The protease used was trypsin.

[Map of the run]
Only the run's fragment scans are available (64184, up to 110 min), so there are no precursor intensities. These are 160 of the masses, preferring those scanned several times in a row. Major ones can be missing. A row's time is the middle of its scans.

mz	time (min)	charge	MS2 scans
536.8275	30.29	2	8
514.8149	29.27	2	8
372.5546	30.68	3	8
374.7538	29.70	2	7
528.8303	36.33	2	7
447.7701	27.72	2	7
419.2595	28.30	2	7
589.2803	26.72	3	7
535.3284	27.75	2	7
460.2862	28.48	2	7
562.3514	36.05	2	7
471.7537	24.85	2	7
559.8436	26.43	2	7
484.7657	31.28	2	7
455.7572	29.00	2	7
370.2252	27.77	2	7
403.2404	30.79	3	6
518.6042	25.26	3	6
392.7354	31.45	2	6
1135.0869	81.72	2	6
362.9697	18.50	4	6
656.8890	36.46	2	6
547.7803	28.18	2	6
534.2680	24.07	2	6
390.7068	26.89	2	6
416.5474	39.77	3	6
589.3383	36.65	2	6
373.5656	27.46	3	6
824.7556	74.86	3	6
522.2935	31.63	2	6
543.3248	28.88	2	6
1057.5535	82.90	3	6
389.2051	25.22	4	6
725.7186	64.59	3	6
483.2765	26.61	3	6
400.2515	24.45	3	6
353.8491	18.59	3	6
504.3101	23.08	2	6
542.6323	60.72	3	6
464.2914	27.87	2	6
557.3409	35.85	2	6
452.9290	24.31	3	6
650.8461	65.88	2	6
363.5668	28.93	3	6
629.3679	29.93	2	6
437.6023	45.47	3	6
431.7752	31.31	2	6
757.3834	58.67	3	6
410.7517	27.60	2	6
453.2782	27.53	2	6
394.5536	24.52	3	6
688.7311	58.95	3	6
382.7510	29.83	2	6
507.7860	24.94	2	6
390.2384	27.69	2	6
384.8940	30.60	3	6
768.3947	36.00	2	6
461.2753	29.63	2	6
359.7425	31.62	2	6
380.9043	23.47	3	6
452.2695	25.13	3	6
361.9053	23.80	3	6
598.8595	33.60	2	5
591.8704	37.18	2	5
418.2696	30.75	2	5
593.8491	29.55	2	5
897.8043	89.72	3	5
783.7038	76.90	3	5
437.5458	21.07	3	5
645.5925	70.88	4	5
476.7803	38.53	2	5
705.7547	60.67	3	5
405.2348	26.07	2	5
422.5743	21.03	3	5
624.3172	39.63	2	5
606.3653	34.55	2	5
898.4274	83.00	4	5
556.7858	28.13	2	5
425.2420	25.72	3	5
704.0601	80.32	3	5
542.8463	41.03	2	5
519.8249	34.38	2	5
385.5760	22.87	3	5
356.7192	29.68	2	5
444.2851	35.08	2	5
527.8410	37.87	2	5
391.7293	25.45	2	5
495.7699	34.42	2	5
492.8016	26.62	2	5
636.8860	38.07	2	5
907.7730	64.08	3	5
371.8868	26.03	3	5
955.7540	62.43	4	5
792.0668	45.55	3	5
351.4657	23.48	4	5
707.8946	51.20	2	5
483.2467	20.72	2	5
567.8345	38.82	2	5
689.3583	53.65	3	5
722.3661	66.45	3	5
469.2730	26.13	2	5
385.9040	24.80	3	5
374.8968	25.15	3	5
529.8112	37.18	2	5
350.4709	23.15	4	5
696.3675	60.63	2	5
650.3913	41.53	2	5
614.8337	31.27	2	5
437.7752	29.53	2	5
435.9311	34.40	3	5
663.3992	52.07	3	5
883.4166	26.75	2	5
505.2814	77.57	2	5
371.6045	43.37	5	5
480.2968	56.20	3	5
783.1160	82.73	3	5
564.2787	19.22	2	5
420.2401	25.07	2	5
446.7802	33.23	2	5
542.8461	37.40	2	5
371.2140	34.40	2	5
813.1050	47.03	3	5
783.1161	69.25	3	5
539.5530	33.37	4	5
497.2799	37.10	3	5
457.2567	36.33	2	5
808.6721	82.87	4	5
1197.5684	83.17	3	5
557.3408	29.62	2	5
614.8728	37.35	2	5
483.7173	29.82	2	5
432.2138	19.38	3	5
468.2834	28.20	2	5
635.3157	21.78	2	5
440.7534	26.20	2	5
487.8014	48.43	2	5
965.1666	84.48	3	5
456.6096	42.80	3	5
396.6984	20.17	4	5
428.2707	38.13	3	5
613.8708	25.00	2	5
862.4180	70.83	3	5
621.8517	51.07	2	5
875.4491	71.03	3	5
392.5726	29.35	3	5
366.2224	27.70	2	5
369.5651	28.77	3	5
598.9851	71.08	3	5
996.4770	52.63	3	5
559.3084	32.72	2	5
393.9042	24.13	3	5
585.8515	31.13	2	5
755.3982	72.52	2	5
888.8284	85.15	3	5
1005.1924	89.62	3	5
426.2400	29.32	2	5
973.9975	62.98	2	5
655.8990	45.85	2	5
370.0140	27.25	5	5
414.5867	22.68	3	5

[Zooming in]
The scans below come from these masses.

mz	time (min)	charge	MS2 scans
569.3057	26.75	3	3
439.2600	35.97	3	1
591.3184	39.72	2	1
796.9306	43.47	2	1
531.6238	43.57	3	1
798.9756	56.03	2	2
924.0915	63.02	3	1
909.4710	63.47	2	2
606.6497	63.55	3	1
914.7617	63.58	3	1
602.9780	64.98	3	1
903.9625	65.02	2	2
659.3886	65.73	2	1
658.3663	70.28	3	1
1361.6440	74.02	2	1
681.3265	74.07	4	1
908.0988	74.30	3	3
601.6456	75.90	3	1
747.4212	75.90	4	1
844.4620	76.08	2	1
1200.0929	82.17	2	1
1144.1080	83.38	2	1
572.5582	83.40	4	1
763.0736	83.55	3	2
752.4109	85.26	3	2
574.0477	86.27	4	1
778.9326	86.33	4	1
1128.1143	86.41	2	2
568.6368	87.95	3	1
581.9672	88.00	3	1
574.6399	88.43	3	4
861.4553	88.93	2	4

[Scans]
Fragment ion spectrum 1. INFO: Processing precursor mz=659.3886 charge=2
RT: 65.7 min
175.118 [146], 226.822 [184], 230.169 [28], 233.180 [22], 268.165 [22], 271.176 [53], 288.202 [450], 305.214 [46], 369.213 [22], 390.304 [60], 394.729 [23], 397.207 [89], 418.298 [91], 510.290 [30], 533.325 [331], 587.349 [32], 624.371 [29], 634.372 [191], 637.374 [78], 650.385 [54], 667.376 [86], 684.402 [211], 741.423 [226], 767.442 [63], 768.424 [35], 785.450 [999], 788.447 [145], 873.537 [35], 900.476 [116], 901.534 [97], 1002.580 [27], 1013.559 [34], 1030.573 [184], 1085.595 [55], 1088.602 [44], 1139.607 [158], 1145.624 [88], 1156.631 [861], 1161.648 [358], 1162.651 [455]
Matched peaks:
mz,ion
175.118,y1 +R
288.202,y2 +I
587.349,y5 +GLE
684.402,y6 +P
785.450,y7 +T
900.476,y8 +D
418.298,b1 +(tmtpro)-L
533.325,b2 +D
634.372,b3 +T
788.447,b5 +PG
901.534,b6 +L
1030.573,b7 +E
271.176,y2-NH3
667.376,y6-NH3
767.442,y7-H2O
768.424,y7-NH3
390.304,a1
873.537,a6
1002.580,a7
650.385,precursor-H2O++
268.165,int. PGL
369.213,int. TPGL
397.207,int. PGLE
510.290,int. PGLEI
305.214,intact tag
Peptide matches:
1. (tmtpro)-LDTPGLEIR 99%

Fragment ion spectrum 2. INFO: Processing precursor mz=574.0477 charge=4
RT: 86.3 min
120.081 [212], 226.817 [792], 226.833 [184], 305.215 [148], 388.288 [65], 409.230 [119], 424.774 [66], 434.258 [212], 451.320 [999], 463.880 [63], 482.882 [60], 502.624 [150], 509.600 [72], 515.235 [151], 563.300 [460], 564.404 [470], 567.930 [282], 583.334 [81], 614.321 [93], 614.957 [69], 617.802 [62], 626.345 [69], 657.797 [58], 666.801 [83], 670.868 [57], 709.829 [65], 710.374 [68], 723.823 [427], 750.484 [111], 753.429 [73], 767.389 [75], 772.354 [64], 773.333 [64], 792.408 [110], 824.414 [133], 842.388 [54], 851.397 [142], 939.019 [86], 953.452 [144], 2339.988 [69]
Matched peaks:
mz,ion
451.320,y1 +K(tmtpro)
564.404,y2 +L
750.484,y3 +W
614.321,y8++
670.868,y9++ +L
792.408,y12++ +GGE
434.258,b1 +(tmtpro)-E
563.300,b2 +E
710.374,b3 +F
767.389,b4 +G
824.414,b5 +G
953.452,b6 +E
120.081,immonium F
305.215,intact tag
Peptide matches:
1. (tmtpro)-EEFGGELIDGGPWLK(tmtpro) with a calcium ion in place of two protons (+37.947 Da) (unlocalised) 90%

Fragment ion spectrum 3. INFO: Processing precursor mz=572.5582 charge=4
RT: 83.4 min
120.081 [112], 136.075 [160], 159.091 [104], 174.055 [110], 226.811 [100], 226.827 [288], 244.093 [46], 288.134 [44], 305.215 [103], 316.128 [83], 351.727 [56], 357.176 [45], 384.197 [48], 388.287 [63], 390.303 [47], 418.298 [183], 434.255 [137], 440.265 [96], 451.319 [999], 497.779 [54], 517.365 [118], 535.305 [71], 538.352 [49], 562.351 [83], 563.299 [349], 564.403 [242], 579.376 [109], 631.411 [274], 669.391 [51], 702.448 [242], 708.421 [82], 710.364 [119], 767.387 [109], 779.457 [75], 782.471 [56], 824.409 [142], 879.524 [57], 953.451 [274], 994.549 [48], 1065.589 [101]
Against scan 2, this peptide measures about 5.96 Da lighter. Recurring here: that scan's b1, b2, b3, b4, b5, b6, y1 and y2.
Matched peaks:
mz,ion
451.319,y1 +K(tmtpro)
564.403,y2 +L
782.471,y3 +W(diox)
879.524,y4 +P
440.265,y4++
434.255,b1 +(tmtpro)-E
563.299,b2 +E
710.364,b3 +F
767.387,b4 +G
824.409,b5 +G
953.451,b6 +E
535.305,a2
244.093,int. GGE
288.134,int. PW(diox)-CO
316.128,int. PW(diox)
357.176,int. GGEL
120.081,immonium F
159.091,immonium W
305.215,intact tag
Peptide matches:
1. (tmtpro)-EEFGGELIDGGPW(diox)LK(tmtpro) 90%

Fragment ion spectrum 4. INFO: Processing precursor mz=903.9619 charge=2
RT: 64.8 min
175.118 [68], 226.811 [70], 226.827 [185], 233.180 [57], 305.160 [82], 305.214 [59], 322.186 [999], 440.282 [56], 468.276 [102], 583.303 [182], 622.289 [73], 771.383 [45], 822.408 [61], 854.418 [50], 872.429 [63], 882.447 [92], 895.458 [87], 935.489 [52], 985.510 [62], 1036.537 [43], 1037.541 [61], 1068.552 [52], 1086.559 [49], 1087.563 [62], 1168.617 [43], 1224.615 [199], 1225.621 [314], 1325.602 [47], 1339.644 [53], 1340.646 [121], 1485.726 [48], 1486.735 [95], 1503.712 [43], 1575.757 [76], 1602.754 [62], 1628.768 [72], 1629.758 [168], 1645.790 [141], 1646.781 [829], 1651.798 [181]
Matched peaks:
mz,ion
175.118,y1 +R
322.186,y2 +F
622.289,y6
822.408,y8 +TV
935.489,y9 +L
1036.537,y10 +T
1224.615,y12 +ST
1339.644,y13 +D
468.276,b1 +(tmtpro)-Y
583.303,b2 +D
771.383,b4 +ST
872.429,b5 +T
985.510,b6 +L
1086.559,b7 +T
1485.726,b12
305.160,y2-NH3
854.418,b5-H2O
1068.552,b7-H2O
440.282,a1
305.214,intact tag
1087.563,b7 iso1
Peptide matches:
1. (tmtpro)-YDSTTLTVGAGDFR 99%

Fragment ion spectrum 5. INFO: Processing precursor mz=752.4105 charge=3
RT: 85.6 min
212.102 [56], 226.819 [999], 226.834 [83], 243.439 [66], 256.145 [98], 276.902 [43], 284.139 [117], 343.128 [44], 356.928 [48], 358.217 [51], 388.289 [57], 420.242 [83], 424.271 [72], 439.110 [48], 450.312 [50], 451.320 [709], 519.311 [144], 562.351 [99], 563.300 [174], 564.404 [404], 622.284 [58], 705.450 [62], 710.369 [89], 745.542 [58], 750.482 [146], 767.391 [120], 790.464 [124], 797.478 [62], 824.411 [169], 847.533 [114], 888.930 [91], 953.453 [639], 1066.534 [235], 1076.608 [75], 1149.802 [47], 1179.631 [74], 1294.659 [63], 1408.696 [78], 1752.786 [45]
Relative to scan 3, this peptide measures about 31.99 Da lighter. Recurring here: that scan's b2, b3, b4, b5, b6, y1 and y2. Shifted by that mass, divided by the ion's charge: scan 3's y3 to 750.482, y4 to 847.533, y4++ to 424.271.
Matched peaks:
mz,ion
451.320,y1 +K(tmtpro)
564.404,y2 +L
750.482,y3 +W
847.533,y4 +P
424.271,y4++
1076.608,y7 +DGG
563.300,b2 +(tmtpro)-EE
710.369,b3 +F
767.391,b4 +G
824.411,b5 +G
953.453,b6 +E
1066.534,b7 +L
1179.631,b8 +I
1294.659,b9 +D
1408.696,b11 +GG
212.102,int. GGP
256.145,int. PW-CO
284.139,int. PW
Peptide matches:
1. (tmtpro)-EEFGGELIDGGPWLK(tmtpro) 99%

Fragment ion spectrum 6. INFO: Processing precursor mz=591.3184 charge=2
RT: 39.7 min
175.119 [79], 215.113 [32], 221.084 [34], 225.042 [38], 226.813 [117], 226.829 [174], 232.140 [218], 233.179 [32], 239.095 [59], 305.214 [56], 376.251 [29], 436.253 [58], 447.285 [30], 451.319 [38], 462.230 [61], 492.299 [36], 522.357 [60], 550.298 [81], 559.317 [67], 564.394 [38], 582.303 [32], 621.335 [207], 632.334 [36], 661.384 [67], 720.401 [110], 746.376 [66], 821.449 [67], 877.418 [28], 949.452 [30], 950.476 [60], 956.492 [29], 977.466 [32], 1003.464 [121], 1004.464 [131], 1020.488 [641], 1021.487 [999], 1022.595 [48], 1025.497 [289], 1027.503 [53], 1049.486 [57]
Matched peaks:
mz,ion
175.119,y1 +R
232.140,y2 +G
462.230,y4 +TE
632.334,y6 +AV
746.376,y7 +N
436.253,b1 +(tmtpro)-M
550.298,b2 +N
621.335,b3 +A
720.401,b4 +V
821.449,b5 +T
215.113,y2-NH3
305.214,intact tag
Peptide matches:
1. (tmtpro)-MNAVTEGR 99%

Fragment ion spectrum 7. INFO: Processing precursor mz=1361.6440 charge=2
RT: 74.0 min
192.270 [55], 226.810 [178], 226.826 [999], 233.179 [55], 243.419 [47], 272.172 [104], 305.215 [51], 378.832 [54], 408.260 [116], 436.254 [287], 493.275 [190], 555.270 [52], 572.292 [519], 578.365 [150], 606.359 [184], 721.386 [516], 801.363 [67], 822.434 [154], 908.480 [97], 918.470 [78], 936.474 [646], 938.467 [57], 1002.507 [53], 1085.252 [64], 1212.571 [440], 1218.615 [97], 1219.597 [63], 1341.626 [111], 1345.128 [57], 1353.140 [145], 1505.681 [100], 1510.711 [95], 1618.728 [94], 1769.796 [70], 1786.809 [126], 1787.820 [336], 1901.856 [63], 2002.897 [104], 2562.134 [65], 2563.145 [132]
Matched peaks:
mz,ion
272.172,y2 +PR
572.292,y4 +NW
801.363,y6 +ND
1212.571,y10
1341.626,y11 +E
1618.728,y13 +NY
1786.809,y15 +PA
436.254,b1 +(tmtpro)-M
493.275,b2 +G
606.359,b3 +I
721.386,b4 +D
822.434,b5 +T
936.474,b6 +N
1218.615,b9 +PAN
1510.711,b11 +YE
555.270,y4-NH3
1769.796,y15-NH3
918.470,b6-H2O
408.260,a1
578.365,a3
908.480,a6
1353.140,precursor-NH3++
305.215,intact tag
Peptide matches:
1. (tmtpro)-MGIDTNPANYEPNSINDNWPR 99%

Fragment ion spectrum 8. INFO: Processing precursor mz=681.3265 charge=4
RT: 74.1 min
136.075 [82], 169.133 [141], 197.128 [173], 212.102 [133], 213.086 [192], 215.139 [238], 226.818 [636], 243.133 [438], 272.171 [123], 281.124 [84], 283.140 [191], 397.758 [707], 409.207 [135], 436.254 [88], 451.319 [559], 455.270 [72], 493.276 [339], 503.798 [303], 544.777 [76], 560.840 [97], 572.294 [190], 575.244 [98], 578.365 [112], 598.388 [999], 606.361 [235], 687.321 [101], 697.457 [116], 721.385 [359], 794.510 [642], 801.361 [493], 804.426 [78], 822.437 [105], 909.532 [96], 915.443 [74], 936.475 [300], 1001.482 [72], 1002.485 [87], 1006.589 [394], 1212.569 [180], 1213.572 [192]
Same neutral mass as scan 7, at another charge and at about the same time. Shared peaks include that scan's b3, b4, b5, b6, y2, y4, y6 and y10.
Matched peaks:
mz,ion
272.171,y2 +PR
572.294,y4 +NW
687.321,y5 +D
801.361,y6 +N
1001.482,y8 +SI
1212.569,y10 +PN
436.254,b1 +(tmtpro)-M
493.276,b2 +G
606.361,b3 +I
721.385,b4 +D
822.437,b5 +T
936.475,b6 +N
804.426,b5-H2O
578.365,a3
283.140,int. NPA
575.244,int. PANYE
136.075,immonium Y
1002.485,y8 iso1
1213.572,y10 iso1
Peptide matches:
1. (tmtpro)-MGIDTNPANYEPNSINDNWPR 99%

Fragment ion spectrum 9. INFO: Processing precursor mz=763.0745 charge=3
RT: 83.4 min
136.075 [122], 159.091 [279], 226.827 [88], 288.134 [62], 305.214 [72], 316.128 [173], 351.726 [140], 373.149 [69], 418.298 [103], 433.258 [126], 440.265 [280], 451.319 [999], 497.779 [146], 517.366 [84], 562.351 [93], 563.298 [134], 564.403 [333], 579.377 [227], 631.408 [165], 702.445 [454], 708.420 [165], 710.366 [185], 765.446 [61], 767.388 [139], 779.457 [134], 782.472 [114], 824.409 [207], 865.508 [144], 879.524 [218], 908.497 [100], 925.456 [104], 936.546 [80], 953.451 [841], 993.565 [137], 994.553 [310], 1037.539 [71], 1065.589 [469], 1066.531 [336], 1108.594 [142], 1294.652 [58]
The same neutral mass as scan 3, in a different charge state and at about the same time. Shared peaks include that scan's b4, b5, b6, y1, y2, y3, y4 and y4++.
Matched peaks:
mz,ion
451.319,y1 +K(tmtpro)
564.403,y2 +L
782.472,y3 +W(diox)
879.524,y4 +P
440.265,y4++
936.546,y5 +G
993.565,y6 +G
1108.594,y7 +D
563.298,b2 +(tmtpro)-EE
710.366,b3 +F
767.388,b4 +G
824.409,b5 +G
953.451,b6 +E
1066.531,b7 +L
1294.652,b9 +ID
765.446,y3-NH3
925.456,a6
288.134,int. PW(diox)-CO
316.128,int. PW(diox)
373.149,int. GPW(diox)
159.091,immonium W
305.214,intact tag
Peptide matches:
1. (tmtpro)-EEFGGELIDGGPW(diox)LK(tmtpro) 90%

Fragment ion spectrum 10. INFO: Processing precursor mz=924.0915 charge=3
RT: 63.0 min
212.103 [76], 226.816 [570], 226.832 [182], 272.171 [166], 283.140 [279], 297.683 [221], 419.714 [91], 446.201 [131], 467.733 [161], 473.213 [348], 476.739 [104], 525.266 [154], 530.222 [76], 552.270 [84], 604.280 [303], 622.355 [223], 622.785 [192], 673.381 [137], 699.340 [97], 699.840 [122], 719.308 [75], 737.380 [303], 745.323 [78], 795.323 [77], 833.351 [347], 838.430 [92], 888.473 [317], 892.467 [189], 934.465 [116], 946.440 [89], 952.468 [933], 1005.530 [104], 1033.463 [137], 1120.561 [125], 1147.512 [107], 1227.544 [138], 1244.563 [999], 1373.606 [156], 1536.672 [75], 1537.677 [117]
Matched peaks:
mz,ion
272.171,y2 +PR
604.280,y4 +NW(diox)
719.308,y5 +D
833.351,y6 +N
946.440,y7 +I
1033.463,y8 +S
1147.512,y9 +N
1244.563,y10 +P
622.785,y10++
1373.606,y11 +E
1536.672,y12 +Y
622.355,b3 +(tmtpro)-M(ox)GI
737.380,b4 +D
838.430,b5 +T
952.468,b6 +N
1120.561,b8 +PA
473.213,y3-NH3
1227.544,y10-NH3
673.381,b4-CH4SO
888.473,b6-CH4SO
934.465,b6-H2O
212.103,int. NP
283.140,int. NPA
446.201,int. PANY
1537.677,y12 iso1
Peptide matches:
1. (tmtpro)-M(ox)GIDTNPANYEPNSINDNW(diox)PR 90%

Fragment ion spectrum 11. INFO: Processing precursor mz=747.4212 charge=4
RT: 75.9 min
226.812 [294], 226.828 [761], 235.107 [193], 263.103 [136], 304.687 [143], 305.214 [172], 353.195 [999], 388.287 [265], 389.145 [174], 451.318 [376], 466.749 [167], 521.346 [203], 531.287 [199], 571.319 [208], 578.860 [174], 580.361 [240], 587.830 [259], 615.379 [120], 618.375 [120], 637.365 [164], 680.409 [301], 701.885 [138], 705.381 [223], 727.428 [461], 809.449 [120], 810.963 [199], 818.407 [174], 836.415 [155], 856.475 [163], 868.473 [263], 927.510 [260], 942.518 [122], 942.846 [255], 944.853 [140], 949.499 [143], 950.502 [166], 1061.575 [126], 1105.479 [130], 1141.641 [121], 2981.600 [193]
Matched peaks:
mz,ion
451.318,y1 +K(tmtpro)
521.346,y4++ +TGK(tmtpro)
578.860,y5++ +D
1141.641,y15++
705.381,b3 +(tmtpro)-REN(deam)
353.195,b3++
1061.575,b6 +GLW
531.287,b6++
587.830,b7++ +I
637.365,b8++ +V
701.885,b9++ +E
305.214,intact tag
Peptide matches:
1. (tmtpro)-REN(deam)GLWIVEAEDIDTGK(tmtpro)K(tmtpro) 90%

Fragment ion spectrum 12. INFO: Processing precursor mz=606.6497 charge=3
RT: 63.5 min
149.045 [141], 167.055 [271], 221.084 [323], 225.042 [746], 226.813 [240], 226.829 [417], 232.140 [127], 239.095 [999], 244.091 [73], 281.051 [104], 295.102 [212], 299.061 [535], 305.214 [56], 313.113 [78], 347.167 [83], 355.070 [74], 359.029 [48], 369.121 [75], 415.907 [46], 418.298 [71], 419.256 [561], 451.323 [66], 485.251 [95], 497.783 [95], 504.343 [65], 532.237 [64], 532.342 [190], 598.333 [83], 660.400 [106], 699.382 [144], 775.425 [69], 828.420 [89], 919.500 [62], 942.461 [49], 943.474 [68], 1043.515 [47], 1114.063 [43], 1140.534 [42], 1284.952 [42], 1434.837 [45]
Matched peaks:
mz,ion
485.251,y3 +FYR
598.333,y4 +L
699.382,y5 +T
828.420,y6 +E
942.461,y7 +N
1043.515,y8 +T
419.256,b1 +(tmtpro)-N
532.342,b2 +I
660.400,b3 +Q
775.425,b4 +D
1140.534,y9-H2O
504.343,a2
305.214,intact tag
Peptide matches:
1. (tmtpro)-NIQDTNETLFYR 99%

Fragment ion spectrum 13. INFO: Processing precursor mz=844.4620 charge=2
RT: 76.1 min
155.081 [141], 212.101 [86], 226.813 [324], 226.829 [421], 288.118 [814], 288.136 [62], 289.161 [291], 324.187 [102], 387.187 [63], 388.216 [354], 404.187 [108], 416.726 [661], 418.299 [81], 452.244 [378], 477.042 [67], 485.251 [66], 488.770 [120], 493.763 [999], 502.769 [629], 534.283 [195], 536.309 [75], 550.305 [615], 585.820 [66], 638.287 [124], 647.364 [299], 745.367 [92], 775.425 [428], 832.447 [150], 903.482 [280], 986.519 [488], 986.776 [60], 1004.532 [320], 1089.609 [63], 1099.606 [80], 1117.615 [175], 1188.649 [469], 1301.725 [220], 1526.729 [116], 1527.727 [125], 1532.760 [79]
Matched peaks:
mz,ion
288.118,y3 +PGD
387.187,y4 +V
534.283,b2 +(tmtpro)-ND
647.364,b3 +L
775.425,b4 +Q
832.447,b5 +G
903.482,b6 +A
1004.532,b7 +T
1117.615,b8 +L
1188.649,b9 +A
1301.725,b10 +I
986.519,b7-H2O
1099.606,b8-H2O
Peptide matches:
1. (tmtpro)-NDLQGATLAIVPGD 99%

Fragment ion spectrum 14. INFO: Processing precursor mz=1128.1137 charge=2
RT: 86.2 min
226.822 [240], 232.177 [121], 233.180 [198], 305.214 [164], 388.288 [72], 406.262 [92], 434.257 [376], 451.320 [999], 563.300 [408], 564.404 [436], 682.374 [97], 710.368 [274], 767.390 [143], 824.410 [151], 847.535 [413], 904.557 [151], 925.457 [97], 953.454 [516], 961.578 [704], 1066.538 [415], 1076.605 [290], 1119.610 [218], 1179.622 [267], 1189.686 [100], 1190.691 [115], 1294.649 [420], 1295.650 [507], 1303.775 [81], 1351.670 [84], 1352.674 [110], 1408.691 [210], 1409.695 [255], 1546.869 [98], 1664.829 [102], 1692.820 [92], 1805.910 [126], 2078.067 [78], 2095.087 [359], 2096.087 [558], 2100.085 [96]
The same neutral mass as scan 5, in a different charge state. Shared peaks include scan 5's b7, b8, b9, b11, y1, y2, y4 and y7.
Matched peaks:
mz,ion
451.320,y1 +K(tmtpro)
564.404,y2 +L
847.535,y4 +PW
904.557,y5 +G
961.578,y6 +G
1076.605,y7 +D
1189.686,y8 +I
434.257,b1 +(tmtpro)-E
563.300,b2 +E
710.368,b3 +F
767.390,b4 +G
824.410,b5 +G
953.454,b6 +E
1066.538,b7 +L
1179.622,b8 +I
1294.649,b9 +D
1351.670,b10 +G
1408.691,b11 +G
406.262,a1
682.374,a3
925.457,a6
1119.610,precursor-NH3++
305.214,intact tag
1190.691,y8 iso1
1295.650,b9 iso1
1352.674,b10 iso1
1409.695,b11 iso1
Peptide matches:
1. (tmtpro)-EEFGGELIDGGPWLK(tmtpro) 99%

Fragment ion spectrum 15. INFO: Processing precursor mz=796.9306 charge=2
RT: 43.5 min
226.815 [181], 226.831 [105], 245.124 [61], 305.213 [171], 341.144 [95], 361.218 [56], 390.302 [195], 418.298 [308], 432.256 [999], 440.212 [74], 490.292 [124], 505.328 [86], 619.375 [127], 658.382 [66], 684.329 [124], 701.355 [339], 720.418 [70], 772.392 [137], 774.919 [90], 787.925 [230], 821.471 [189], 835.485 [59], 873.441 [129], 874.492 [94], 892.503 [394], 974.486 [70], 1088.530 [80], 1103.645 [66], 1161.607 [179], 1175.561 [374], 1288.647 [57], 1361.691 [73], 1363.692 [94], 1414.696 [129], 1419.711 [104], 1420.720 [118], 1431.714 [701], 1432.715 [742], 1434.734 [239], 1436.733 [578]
Matched peaks:
mz,ion
361.218,y3 +VSR
432.256,y4 +A
701.355,y7 +PGD
772.392,y8 +A
873.441,y9 +T
974.486,y10 +T
1088.530,y11 +N
1175.561,y12 +S
418.298,b1 +(tmtpro)-L
505.328,b2 +S
619.375,b3 +N
720.418,b4 +T
821.471,b5 +T
892.503,b6 +A
1161.607,b9 +PGD
245.124,y2-NH3
684.329,y7-NH3
874.492,b6-H2O
390.302,a1
787.925,precursor-H2O++
341.144,int. APGD
440.212,int. PGDAV
305.213,intact tag
Peptide matches:
1. (tmtpro)-LSNTTAPGDAVSR 99%

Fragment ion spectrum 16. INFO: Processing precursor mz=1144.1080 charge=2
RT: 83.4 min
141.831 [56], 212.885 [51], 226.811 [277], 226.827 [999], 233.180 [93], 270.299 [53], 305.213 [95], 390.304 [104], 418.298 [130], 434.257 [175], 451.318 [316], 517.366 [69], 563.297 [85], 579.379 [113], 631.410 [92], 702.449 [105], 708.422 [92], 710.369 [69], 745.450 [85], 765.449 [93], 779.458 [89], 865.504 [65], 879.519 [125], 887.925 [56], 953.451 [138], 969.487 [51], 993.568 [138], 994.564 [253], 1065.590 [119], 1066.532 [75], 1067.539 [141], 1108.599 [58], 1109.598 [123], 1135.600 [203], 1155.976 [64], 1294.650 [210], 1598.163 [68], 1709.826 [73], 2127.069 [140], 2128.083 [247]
The same neutral mass as scan 9, in a different charge state and at about the same time. Recurring here: that scan's b3, b6, b7, b9, y1, y4, y6 and y7.
Matched peaks:
mz,ion
451.318,y1 +K(tmtpro)
879.519,y4 +PW(diox)L
993.568,y6 +GG
1108.599,y7 +D
434.257,b1 +(tmtpro)-E
563.297,b2 +E
710.369,b3 +F
953.451,b6 +GGE
1066.532,b7 +L
1294.650,b9 +ID
765.449,y3-NH3
1135.600,precursor-NH3++
305.213,intact tag
Peptide matches:
1. (tmtpro)-EEFGGELIDGGPW(diox)LK(tmtpro) 85%
2. another sequence or form 15%

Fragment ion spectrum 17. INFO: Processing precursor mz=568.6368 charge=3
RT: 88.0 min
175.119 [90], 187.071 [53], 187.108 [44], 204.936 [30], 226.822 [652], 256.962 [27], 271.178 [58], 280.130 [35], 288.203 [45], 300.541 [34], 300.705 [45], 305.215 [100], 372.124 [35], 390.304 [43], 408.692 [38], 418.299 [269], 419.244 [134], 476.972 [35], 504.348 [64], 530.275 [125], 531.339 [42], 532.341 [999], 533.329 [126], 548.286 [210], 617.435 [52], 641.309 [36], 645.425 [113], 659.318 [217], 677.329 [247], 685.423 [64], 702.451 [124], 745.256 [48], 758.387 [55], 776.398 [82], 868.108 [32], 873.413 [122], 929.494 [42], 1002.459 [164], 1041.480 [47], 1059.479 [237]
Matched peaks:
mz,ion
175.119,y1 +R
288.203,y2 +L
419.244,y3 +M
548.286,y4 +E
677.329,y5 +E
776.398,y6 +V
873.413,y7 +D(-h2o)
1002.459,y8 +E
1059.479,y9 +G
418.299,b1 +(tmtpro)-L
532.341,b2 +N
645.425,b3 +I
702.451,b4 +G
271.178,y2-NH3
530.275,y4-H2O
659.318,y5-H2O
758.387,y6-H2O
685.423,b4-NH3
390.304,a1
504.348,a2
617.435,a3
187.071,int. GE
305.215,intact tag
Peptide matches:
1. (tmtpro)-LNIGED(-h2o)VEEMLR 65%
2. (tmtpro)-LNIGEDVE(-h2o)EMLR 20%
3. another sequence or form 15%
The doubt is over which residue is modified.

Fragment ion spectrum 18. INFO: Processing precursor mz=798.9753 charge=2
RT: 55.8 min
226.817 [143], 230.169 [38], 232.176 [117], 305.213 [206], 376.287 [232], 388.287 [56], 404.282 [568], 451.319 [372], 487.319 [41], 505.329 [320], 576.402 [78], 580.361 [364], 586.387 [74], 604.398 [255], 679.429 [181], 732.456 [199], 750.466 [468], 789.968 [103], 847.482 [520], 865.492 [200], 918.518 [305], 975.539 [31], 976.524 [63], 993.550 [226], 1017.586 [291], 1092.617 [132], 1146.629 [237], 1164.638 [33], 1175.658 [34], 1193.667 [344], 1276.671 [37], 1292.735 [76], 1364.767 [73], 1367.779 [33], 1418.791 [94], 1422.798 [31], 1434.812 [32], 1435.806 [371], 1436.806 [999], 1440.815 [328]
Matched peaks:
mz,ion
451.319,y1 +K(tmtpro)
580.361,y2 +E
679.429,y3 +V
750.466,y4 +A
865.492,y5 +D
993.550,y6 +Q
1092.617,y7 +V
1193.667,y8 +T
404.282,b1 +(tmtpro)-V
505.329,b2 +T
604.398,b3 +V
732.456,b4 +Q
847.482,b5 +D
918.518,b6 +A
1017.586,b7 +V
1146.629,b8 +E
975.539,y6-H2O
976.524,y6-NH3
1175.658,y8-H2O
487.319,b2-H2O
586.387,b3-H2O
376.287,a1
576.402,a3
789.968,precursor-H2O++
305.213,intact tag
Peptide matches:
1. (tmtpro)-VTVQDAVEK(tmtpro) 99%

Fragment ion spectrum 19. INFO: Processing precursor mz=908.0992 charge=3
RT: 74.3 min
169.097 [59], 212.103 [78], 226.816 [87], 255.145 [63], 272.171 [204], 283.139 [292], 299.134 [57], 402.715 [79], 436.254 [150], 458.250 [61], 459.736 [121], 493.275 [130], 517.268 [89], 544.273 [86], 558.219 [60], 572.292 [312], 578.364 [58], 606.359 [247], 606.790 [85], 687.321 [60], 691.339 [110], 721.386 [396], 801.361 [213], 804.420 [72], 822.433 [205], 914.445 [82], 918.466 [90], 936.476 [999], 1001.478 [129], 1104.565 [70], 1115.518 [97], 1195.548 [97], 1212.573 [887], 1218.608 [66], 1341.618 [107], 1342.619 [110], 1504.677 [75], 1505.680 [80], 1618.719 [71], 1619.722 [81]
The same neutral mass as scan 8, at another charge and at about the same time. The peaks in common include scan 8's b5, b6, y2, y4, y5, y6, y8 and y10.
Matched peaks:
mz,ion
272.171,y2 +PR
458.250,y3 +W
572.292,y4 +N
687.321,y5 +D
801.361,y6 +N
914.445,y7 +I
1001.478,y8 +S
1115.518,y9 +N
1212.573,y10 +P
606.790,y10++
1341.618,y11 +E
1504.677,y12 +Y
1618.719,y13 +N
436.254,b1 +(tmtpro)-M
493.275,b2 +G
606.359,b3 +I
721.386,b4 +D
822.433,b5 +T
936.476,b6 +N
1104.565,b8 +PA
1218.608,b9 +N
255.145,y2-NH3
1195.548,y10-NH3
804.420,b5-H2O
918.466,b6-H2O
578.364,a3
169.097,int. PA
212.103,int. NP
283.139,int. NPA
299.134,int. PNS
1342.619,y11 iso1
1505.680,y12 iso1
1619.722,y13 iso1
Peptide matches:
1. (tmtpro)-MGIDTNPANYEPNSINDNWPR 99%

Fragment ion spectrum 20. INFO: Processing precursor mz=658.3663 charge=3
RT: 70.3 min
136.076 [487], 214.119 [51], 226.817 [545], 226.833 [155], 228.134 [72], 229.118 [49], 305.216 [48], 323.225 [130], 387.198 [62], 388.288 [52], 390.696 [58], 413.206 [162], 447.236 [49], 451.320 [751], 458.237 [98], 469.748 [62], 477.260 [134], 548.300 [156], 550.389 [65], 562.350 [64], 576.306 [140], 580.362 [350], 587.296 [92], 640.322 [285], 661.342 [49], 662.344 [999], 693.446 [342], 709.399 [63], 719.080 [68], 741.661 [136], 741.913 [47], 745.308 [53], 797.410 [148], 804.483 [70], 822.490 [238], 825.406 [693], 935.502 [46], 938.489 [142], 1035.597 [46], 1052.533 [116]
Matched peaks:
mz,ion
451.320,y1 +K(tmtpro)
580.362,y2 +E
693.446,y3 +L
822.490,y4 +E
1035.597,y6 +NV
477.260,b2 +(tmtpro)-GD
548.300,b3 +A
662.344,b4 +N
825.406,b5 +Y
938.489,b6 +L
1052.533,b7 +N
562.350,y2-H2O
804.483,y4-H2O
797.410,a5
214.119,int. NV
228.134,int. LN
229.118,int. VE
136.076,immonium Y
305.216,intact tag
Peptide matches:
1. (tmtpro)-GDANYLNVELEK(tmtpro) 99%

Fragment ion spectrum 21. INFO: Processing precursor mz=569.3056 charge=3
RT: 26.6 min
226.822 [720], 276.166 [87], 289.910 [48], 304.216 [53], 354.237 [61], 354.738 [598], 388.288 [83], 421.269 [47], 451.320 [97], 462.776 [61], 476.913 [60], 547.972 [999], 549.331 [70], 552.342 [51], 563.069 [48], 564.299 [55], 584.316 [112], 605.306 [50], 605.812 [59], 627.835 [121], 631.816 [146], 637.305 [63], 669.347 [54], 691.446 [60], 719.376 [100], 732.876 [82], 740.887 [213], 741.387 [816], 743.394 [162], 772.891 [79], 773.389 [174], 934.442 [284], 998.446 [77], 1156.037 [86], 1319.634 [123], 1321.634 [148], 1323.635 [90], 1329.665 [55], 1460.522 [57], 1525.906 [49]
Matched peaks:
mz,ion
451.320,y1 +K(tmtpro)
304.216,y2++ +R
354.738,y3++ +T
462.776,y5++ +TD
584.316,y8++ +GGE
627.835,y9++ +S
998.446,b7
691.446,y3-NH3
934.442,b7-CH4SO
547.972,precursor-CH4SO+++
Peptide matches:
1. (tmtpro)-M(ox)SGGETDTRK(tmtpro) 99%

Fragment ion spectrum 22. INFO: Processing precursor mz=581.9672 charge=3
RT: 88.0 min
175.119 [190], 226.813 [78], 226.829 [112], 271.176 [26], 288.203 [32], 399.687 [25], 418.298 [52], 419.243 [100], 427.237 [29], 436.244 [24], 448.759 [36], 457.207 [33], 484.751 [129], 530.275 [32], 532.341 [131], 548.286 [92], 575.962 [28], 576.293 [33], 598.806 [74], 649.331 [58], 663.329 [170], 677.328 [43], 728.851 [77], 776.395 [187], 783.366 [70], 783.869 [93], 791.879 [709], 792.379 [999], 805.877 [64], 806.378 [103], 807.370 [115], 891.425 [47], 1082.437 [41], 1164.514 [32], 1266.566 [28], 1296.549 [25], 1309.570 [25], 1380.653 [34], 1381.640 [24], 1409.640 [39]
Matched peaks:
mz,ion
175.119,y1 +R
288.203,y2 +L
419.243,y3 +M
548.286,y4 +E
677.328,y5 +E
776.395,y6 +V
891.425,y7 +D
418.298,b1 +(tmtpro)-L
532.341,b2 +N
271.176,y2-NH3
530.275,y4-H2O
1082.437,y9-NH3
1309.570,y11-NH3
575.962,precursor-H2O+++
576.293,precursor-NH3+++
Peptide matches:
1. (tmtpro)-LNIGEDVEEMLR with a sodium ion in place of a proton (+21.982 Da); the site is not settled 90%

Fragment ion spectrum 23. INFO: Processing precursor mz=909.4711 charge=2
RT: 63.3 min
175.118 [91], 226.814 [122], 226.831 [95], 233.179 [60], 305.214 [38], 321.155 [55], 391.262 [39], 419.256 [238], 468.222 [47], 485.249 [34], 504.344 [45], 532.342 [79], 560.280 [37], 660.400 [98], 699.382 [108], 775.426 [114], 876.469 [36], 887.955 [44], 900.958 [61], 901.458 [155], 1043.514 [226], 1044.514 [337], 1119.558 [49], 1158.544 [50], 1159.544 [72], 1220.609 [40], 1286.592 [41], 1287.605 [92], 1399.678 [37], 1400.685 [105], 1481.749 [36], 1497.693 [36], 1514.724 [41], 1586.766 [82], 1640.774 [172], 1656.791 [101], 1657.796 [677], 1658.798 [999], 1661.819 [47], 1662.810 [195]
Same neutral mass as scan 12, in a different charge state and at about the same time. The peaks in common include that scan's b1, b2, b3, b4, y3, y5 and y8.
Matched peaks:
mz,ion
175.118,y1 +R
485.249,y3 +FY
699.382,y5 +TL
1043.514,y8 +TNE
1158.544,y9 +D
1286.592,y10 +Q
1399.678,y11 +I
419.256,b1 +(tmtpro)-N
532.342,b2 +I
660.400,b3 +Q
775.426,b4 +D
876.469,b5 +T
1119.558,b7 +NE
1220.609,b8 +T
321.155,y2-NH3
468.222,y3-NH3
391.262,a1
504.344,a2
900.958,precursor-NH3++
305.214,intact tag
1159.544,y9 iso1
Peptide matches:
1. (tmtpro)-NIQDTNETLFYR 99%

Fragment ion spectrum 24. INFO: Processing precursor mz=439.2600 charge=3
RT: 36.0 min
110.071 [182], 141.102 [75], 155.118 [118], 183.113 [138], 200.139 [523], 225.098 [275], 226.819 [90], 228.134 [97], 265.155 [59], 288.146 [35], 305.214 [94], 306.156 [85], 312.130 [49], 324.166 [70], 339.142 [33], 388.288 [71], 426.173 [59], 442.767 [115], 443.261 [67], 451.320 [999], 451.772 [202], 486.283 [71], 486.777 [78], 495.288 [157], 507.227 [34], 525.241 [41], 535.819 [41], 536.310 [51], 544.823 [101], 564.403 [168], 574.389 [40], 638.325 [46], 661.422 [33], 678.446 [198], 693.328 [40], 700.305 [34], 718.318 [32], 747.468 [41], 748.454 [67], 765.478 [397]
Matched peaks:
mz,ion
451.320,y1 +K(tmtpro)
564.403,y2 +I
678.446,y3 +N
765.478,y4 +S
451.772,y5++ +H
495.288,y6++ +S
544.823,y7++ +V
228.134,b2 +NL
638.325,b6
661.422,y3-NH3
747.468,y4-H2O
748.454,y4-NH3
442.767,y5-H2O++
443.261,y5-NH3++
486.283,y6-H2O++
486.777,y6-NH3++
535.819,y7-H2O++
536.310,y7-NH3++
200.139,a2
225.098,int. SH
306.156,int. VSH-H2O
312.130,int. SHS
324.166,int. VSH
339.142,int. HSN
426.173,int. SHSN
110.071,immonium H
305.214,intact tag
Peptide matches:
1. NLVSHSNIK(tmtpro) 99%

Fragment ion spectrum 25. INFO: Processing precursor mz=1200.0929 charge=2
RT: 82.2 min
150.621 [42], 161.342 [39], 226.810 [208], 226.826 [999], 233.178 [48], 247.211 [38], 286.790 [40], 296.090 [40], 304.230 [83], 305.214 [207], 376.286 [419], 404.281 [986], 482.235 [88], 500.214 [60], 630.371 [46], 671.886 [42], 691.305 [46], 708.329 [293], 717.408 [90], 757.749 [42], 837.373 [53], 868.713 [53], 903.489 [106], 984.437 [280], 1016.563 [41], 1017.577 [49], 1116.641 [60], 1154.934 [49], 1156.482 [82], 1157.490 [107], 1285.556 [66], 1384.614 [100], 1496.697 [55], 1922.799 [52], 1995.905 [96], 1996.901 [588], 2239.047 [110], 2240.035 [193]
Matched peaks:
mz,ion
482.235,y4
708.329,y6 +PE
837.373,y7 +E
984.437,y8 +F
1156.482,y10 +GD
1496.697,y13 +IVQ
1995.905,y17
404.281,b1 +(tmtpro)-V
630.371,b3 +PE
717.408,b4 +S
903.489,b5 +W
1016.563,b6 +I
691.305,y6-NH3
376.286,a1
500.214,int. PESW
305.214,intact tag
1157.490,y10 iso1
Peptide matches:
1. (tmtpro)-VPESWIVQGDFEPESGYR 99%

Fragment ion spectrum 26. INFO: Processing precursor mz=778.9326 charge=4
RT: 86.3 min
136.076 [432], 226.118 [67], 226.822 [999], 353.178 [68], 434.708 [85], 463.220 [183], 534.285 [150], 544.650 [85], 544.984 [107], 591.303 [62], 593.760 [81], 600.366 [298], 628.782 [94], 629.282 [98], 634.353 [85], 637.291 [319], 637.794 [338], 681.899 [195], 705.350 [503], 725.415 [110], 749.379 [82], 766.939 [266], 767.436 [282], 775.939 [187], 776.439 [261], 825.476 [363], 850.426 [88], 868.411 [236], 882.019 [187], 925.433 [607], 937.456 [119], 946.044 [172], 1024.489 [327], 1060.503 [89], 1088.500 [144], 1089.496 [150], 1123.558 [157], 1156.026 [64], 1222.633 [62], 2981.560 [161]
Matched peaks:
mz,ion
634.353,y6
749.379,y7 +D
850.426,y8 +T
937.456,y9 +S
1024.489,y10 +S
1123.558,y11 +V
1222.633,y12 +V
600.366,b5++
681.899,b6++ +Y
725.415,b7++ +S
775.939,b8++ +T
825.476,b9++ +V
882.019,b10++ +L
946.044,b11++ +Q
766.939,b8-H2O++
136.076,immonium Y
767.436,b8-H2O++ iso1
776.439,b8++ iso1
Peptide matches:
1. (tmtpro)-FISDK(tmtpro)YSTVLQVVSSTDTSVTAR 99%

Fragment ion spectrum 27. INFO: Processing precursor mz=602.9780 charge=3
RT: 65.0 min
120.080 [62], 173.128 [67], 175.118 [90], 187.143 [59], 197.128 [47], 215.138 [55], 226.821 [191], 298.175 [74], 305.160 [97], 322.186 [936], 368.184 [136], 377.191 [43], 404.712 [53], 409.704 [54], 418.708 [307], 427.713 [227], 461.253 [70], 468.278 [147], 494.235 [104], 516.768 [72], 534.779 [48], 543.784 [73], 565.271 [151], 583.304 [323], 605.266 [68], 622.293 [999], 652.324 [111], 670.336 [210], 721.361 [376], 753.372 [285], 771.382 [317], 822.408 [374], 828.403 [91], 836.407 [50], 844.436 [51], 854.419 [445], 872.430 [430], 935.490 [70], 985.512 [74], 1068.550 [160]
Same neutral mass as scan 4, at another charge and at about the same time. Recurring here: scan 4's b4, b5, b6, y1, y2, y6, y8 and y9.
Matched peaks:
mz,ion
175.118,y1 +R
322.186,y2 +F
494.235,y4 +GD
565.271,y5 +A
622.293,y6 +G
721.361,y7 +V
822.408,y8 +T
935.490,y9 +L
468.278,b1 +(tmtpro)-Y
583.304,b2 +D
670.336,b3 +S
771.382,b4 +T
872.430,b5 +T
985.512,b6 +L
305.160,y2-NH3
605.266,y6-NH3
652.324,b3-H2O
753.372,b4-H2O
854.419,b5-H2O
1068.550,b7-H2O
844.436,a5
187.143,int. TL-CO
197.128,int. TL-H2O
215.138,int. TL
120.080,immonium F
Peptide matches:
1. (tmtpro)-YDSTTLTVGAGDFR 99%

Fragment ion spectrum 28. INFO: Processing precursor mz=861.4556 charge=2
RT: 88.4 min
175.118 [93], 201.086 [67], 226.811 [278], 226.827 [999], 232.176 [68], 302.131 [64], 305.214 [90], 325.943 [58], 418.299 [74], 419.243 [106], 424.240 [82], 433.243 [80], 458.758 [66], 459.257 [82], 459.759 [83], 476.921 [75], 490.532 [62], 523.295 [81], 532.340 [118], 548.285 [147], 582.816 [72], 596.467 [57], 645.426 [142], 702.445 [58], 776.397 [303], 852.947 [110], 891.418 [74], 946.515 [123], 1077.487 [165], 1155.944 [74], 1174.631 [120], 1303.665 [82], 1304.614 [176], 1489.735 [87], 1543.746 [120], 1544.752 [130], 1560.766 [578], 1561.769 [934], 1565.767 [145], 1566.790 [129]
Relative to scan 22, the neutral mass is about 21.98 Da lighter. Shared peaks include that scan's b1, b2, y1, y3, y4, y6 and y7.
Matched peaks:
mz,ion
175.118,y1 +R
419.243,y3 +ML
548.285,y4 +E
776.397,y6 +VE
891.418,y7 +D
1077.487,y9 +GE
1304.614,y11 +NI
418.299,b1 +(tmtpro)-L
532.340,b2 +N
645.426,b3 +I
702.445,b4 +G
946.515,b6 +ED
1174.631,b8 +VE
1303.665,b9 +E
852.947,precursor-NH3++
305.214,intact tag
Peptide matches:
1. (tmtpro)-LNIGEDVEEMLR 99%

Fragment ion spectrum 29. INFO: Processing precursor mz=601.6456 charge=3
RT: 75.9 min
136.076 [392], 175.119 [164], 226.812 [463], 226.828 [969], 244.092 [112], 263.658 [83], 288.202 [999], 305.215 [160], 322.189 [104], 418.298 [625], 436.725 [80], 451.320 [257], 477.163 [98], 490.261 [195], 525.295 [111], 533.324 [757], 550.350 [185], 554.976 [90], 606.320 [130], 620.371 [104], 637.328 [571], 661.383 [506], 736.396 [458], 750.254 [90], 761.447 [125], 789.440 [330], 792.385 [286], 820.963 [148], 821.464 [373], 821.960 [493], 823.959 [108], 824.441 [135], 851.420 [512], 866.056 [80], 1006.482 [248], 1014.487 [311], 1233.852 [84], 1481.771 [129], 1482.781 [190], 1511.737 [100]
Matched peaks:
mz,ion
175.119,y1 +R
288.202,y2 +I
490.261,y4 +SD
637.328,y5 +F
736.396,y6 +V
851.420,y7 +D
1014.487,y8 +Y
418.298,b1 +(tmtpro)-I
533.324,b2 +D
661.383,b3 +Q
789.440,b4 +Q
761.447,a4
244.092,int. DQ
136.076,immonium Y
305.215,intact tag
Peptide matches:
1. (tmtpro)-IDQQYDVFSDIR 99%

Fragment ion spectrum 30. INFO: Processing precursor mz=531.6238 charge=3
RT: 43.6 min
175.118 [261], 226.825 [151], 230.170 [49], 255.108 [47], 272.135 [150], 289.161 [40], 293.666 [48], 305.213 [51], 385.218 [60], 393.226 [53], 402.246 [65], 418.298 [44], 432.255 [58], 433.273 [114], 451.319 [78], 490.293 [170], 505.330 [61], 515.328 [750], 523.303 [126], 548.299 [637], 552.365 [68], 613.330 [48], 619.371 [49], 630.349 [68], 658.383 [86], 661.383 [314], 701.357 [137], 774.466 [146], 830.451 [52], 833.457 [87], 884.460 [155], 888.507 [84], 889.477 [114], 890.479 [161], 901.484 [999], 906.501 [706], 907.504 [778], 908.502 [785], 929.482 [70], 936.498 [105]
The same neutral mass as scan 15, at another charge and at about the same time. Shared peaks include that scan's b1, b2, b3, y4 and y7.
Matched peaks:
mz,ion
175.118,y1 +R
432.255,y4 +AVS
701.357,y7 +PGD
418.298,b1 +(tmtpro)-L
505.330,b2 +S
619.371,b3 +N
305.213,intact tag
Peptide matches:
1. (tmtpro)-LSNTTAPGDAVSR 90%

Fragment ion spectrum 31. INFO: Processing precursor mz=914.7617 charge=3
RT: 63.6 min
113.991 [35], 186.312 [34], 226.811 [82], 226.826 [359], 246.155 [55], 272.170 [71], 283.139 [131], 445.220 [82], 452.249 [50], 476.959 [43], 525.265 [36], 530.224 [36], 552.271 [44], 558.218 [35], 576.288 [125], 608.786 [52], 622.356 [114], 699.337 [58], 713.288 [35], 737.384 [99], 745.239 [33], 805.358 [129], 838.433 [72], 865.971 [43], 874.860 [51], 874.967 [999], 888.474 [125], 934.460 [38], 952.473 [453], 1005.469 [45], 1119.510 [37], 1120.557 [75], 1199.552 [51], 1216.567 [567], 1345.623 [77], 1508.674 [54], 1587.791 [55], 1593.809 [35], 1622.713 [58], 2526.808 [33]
Compared with scan 10, this peptide measures about 27.99 Da lighter. Shared peaks include scan 10's b3, b4, b5, b6, b8 and y2. Moved by the same mass: scan 10's y4 to 576.288, y6 to 805.358, y8 to 1005.469, y9 to 1119.510, y10 to 1216.567.
Matched peaks:
mz,ion
272.170,y2 +PR
576.288,y4 +NW(kyn)
805.358,y6 +ND
1005.469,y8 +SI
1119.510,y9 +N
1216.567,y10 +P
608.786,y10++
1345.623,y11 +E
1508.674,y12 +Y
1622.713,y13 +N
452.249,b1 +(tmtpro)-M(ox)
622.356,b3 +GI
737.384,b4 +D
838.433,b5 +T
952.473,b6 +N
1120.557,b8 +PA
445.220,y3-NH3
1199.552,y10-NH3
888.474,b6-CH4SO
934.460,b6-H2O
283.139,int. NPA
Peptide matches:
1. (tmtpro)-M(ox)GIDTNPANYEPNSINDNW(kyn)PR 90%

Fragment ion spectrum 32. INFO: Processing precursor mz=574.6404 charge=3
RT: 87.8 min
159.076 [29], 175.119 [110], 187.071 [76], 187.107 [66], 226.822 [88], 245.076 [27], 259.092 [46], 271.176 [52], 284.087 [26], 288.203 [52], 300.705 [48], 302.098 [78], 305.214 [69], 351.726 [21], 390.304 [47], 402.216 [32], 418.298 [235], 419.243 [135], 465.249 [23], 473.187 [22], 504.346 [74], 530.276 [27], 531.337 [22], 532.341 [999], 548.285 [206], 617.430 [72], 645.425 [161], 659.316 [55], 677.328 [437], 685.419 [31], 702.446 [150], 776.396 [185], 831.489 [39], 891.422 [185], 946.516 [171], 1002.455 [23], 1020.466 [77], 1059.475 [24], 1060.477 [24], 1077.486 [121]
The same neutral mass as scan 28, in a different charge state. The peaks in common include that scan's b4, b6, y1, y3, y4, y6, y7 and y9.
Matched peaks:
mz,ion
175.119,y1 +R
288.203,y2 +L
419.243,y3 +M
548.285,y4 +E
677.328,y5 +E
776.396,y6 +V
891.422,y7 +D
1020.466,y8 +E
1077.486,y9 +G
418.298,b1 +(tmtpro)-L
532.341,b2 +N
645.425,b3 +I
702.446,b4 +G
831.489,b5 +E
946.516,b6 +D
271.176,y2-NH3
402.216,y3-NH3
530.276,y4-H2O
659.316,y5-H2O
1002.455,y8-H2O
1059.475,y9-H2O
685.419,b4-NH3
390.304,a1
504.346,a2
617.430,a3
159.076,int. GE-CO
187.071,int. GE
245.076,int. ED
259.092,int. EE
284.087,int. GED-H2O
302.098,int. GED
473.187,int. EDVE
305.214,intact tag
1060.477,y9-H2O iso1
Peptide matches:
1. (tmtpro)-LNIGEDVEEMLR 99%

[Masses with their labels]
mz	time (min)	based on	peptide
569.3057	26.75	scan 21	(tmtpro)-M(ox)SGGETDTRK(tmtpro)
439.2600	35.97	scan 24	NLVSHSNIK(tmtpro)
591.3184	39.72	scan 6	(tmtpro)-MNAVTEGR
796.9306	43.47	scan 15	(tmtpro)-LSNTTAPGDAVSR
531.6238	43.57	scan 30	(tmtpro)-LSNTTAPGDAVSR
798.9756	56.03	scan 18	(tmtpro)-VTVQDAVEK(tmtpro)
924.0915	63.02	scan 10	(tmtpro)-M(ox)GIDTNPANYEPNSINDNW(diox)PR
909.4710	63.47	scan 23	(tmtpro)-NIQDTNETLFYR
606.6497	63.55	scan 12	(tmtpro)-NIQDTNETLFYR
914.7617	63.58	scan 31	(tmtpro)-M(ox)GIDTNPANYEPNSINDNW(kyn)PR
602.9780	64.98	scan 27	(tmtpro)-YDSTTLTVGAGDFR
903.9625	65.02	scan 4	(tmtpro)-YDSTTLTVGAGDFR
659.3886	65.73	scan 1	(tmtpro)-LDTPGLEIR
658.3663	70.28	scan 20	(tmtpro)-GDANYLNVELEK(tmtpro)
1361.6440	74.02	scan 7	(tmtpro)-MGIDTNPANYEPNSINDNWPR
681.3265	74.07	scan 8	(tmtpro)-MGIDTNPANYEPNSINDNWPR
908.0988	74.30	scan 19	(tmtpro)-MGIDTNPANYEPNSINDNWPR
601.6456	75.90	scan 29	(tmtpro)-IDQQYDVFSDIR
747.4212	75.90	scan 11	(tmtpro)-REN(deam)GLWIVEAEDIDTGK(tmtpro)K(tmtpro)
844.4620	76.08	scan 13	(tmtpro)-NDLQGATLAIVPGD
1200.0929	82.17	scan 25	(tmtpro)-VPESWIVQGDFEPESGYR
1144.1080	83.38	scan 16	(tmtpro)-EEFGGELIDGGPW(diox)LK(tmtpro)
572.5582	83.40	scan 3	(tmtpro)-EEFGGELIDGGPW(diox)LK(tmtpro)
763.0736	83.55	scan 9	(tmtpro)-EEFGGELIDGGPW(diox)LK(tmtpro)
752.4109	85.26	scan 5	(tmtpro)-EEFGGELIDGGPWLK(tmtpro)
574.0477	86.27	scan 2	(tmtpro)-EEFGGELIDGGPWLK(tmtpro) + a calcium ion in place of two protons (+37.947 Da) (site open)
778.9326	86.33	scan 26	(tmtpro)-FISDK(tmtpro)YSTVLQVVSSTDTSVTAR
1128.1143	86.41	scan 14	(tmtpro)-EEFGGELIDGGPWLK(tmtpro)
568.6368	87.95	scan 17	(tmtpro)-LNIGED(-h2o)VEEMLR (site uncertain)
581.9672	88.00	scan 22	(tmtpro)-LNIGEDVEEMLR, carrying a sodium ion in place of a proton (+21.982 Da) at an undetermined site
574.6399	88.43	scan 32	(tmtpro)-LNIGEDVEEMLR
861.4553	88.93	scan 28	(tmtpro)-LNIGEDVEEMLR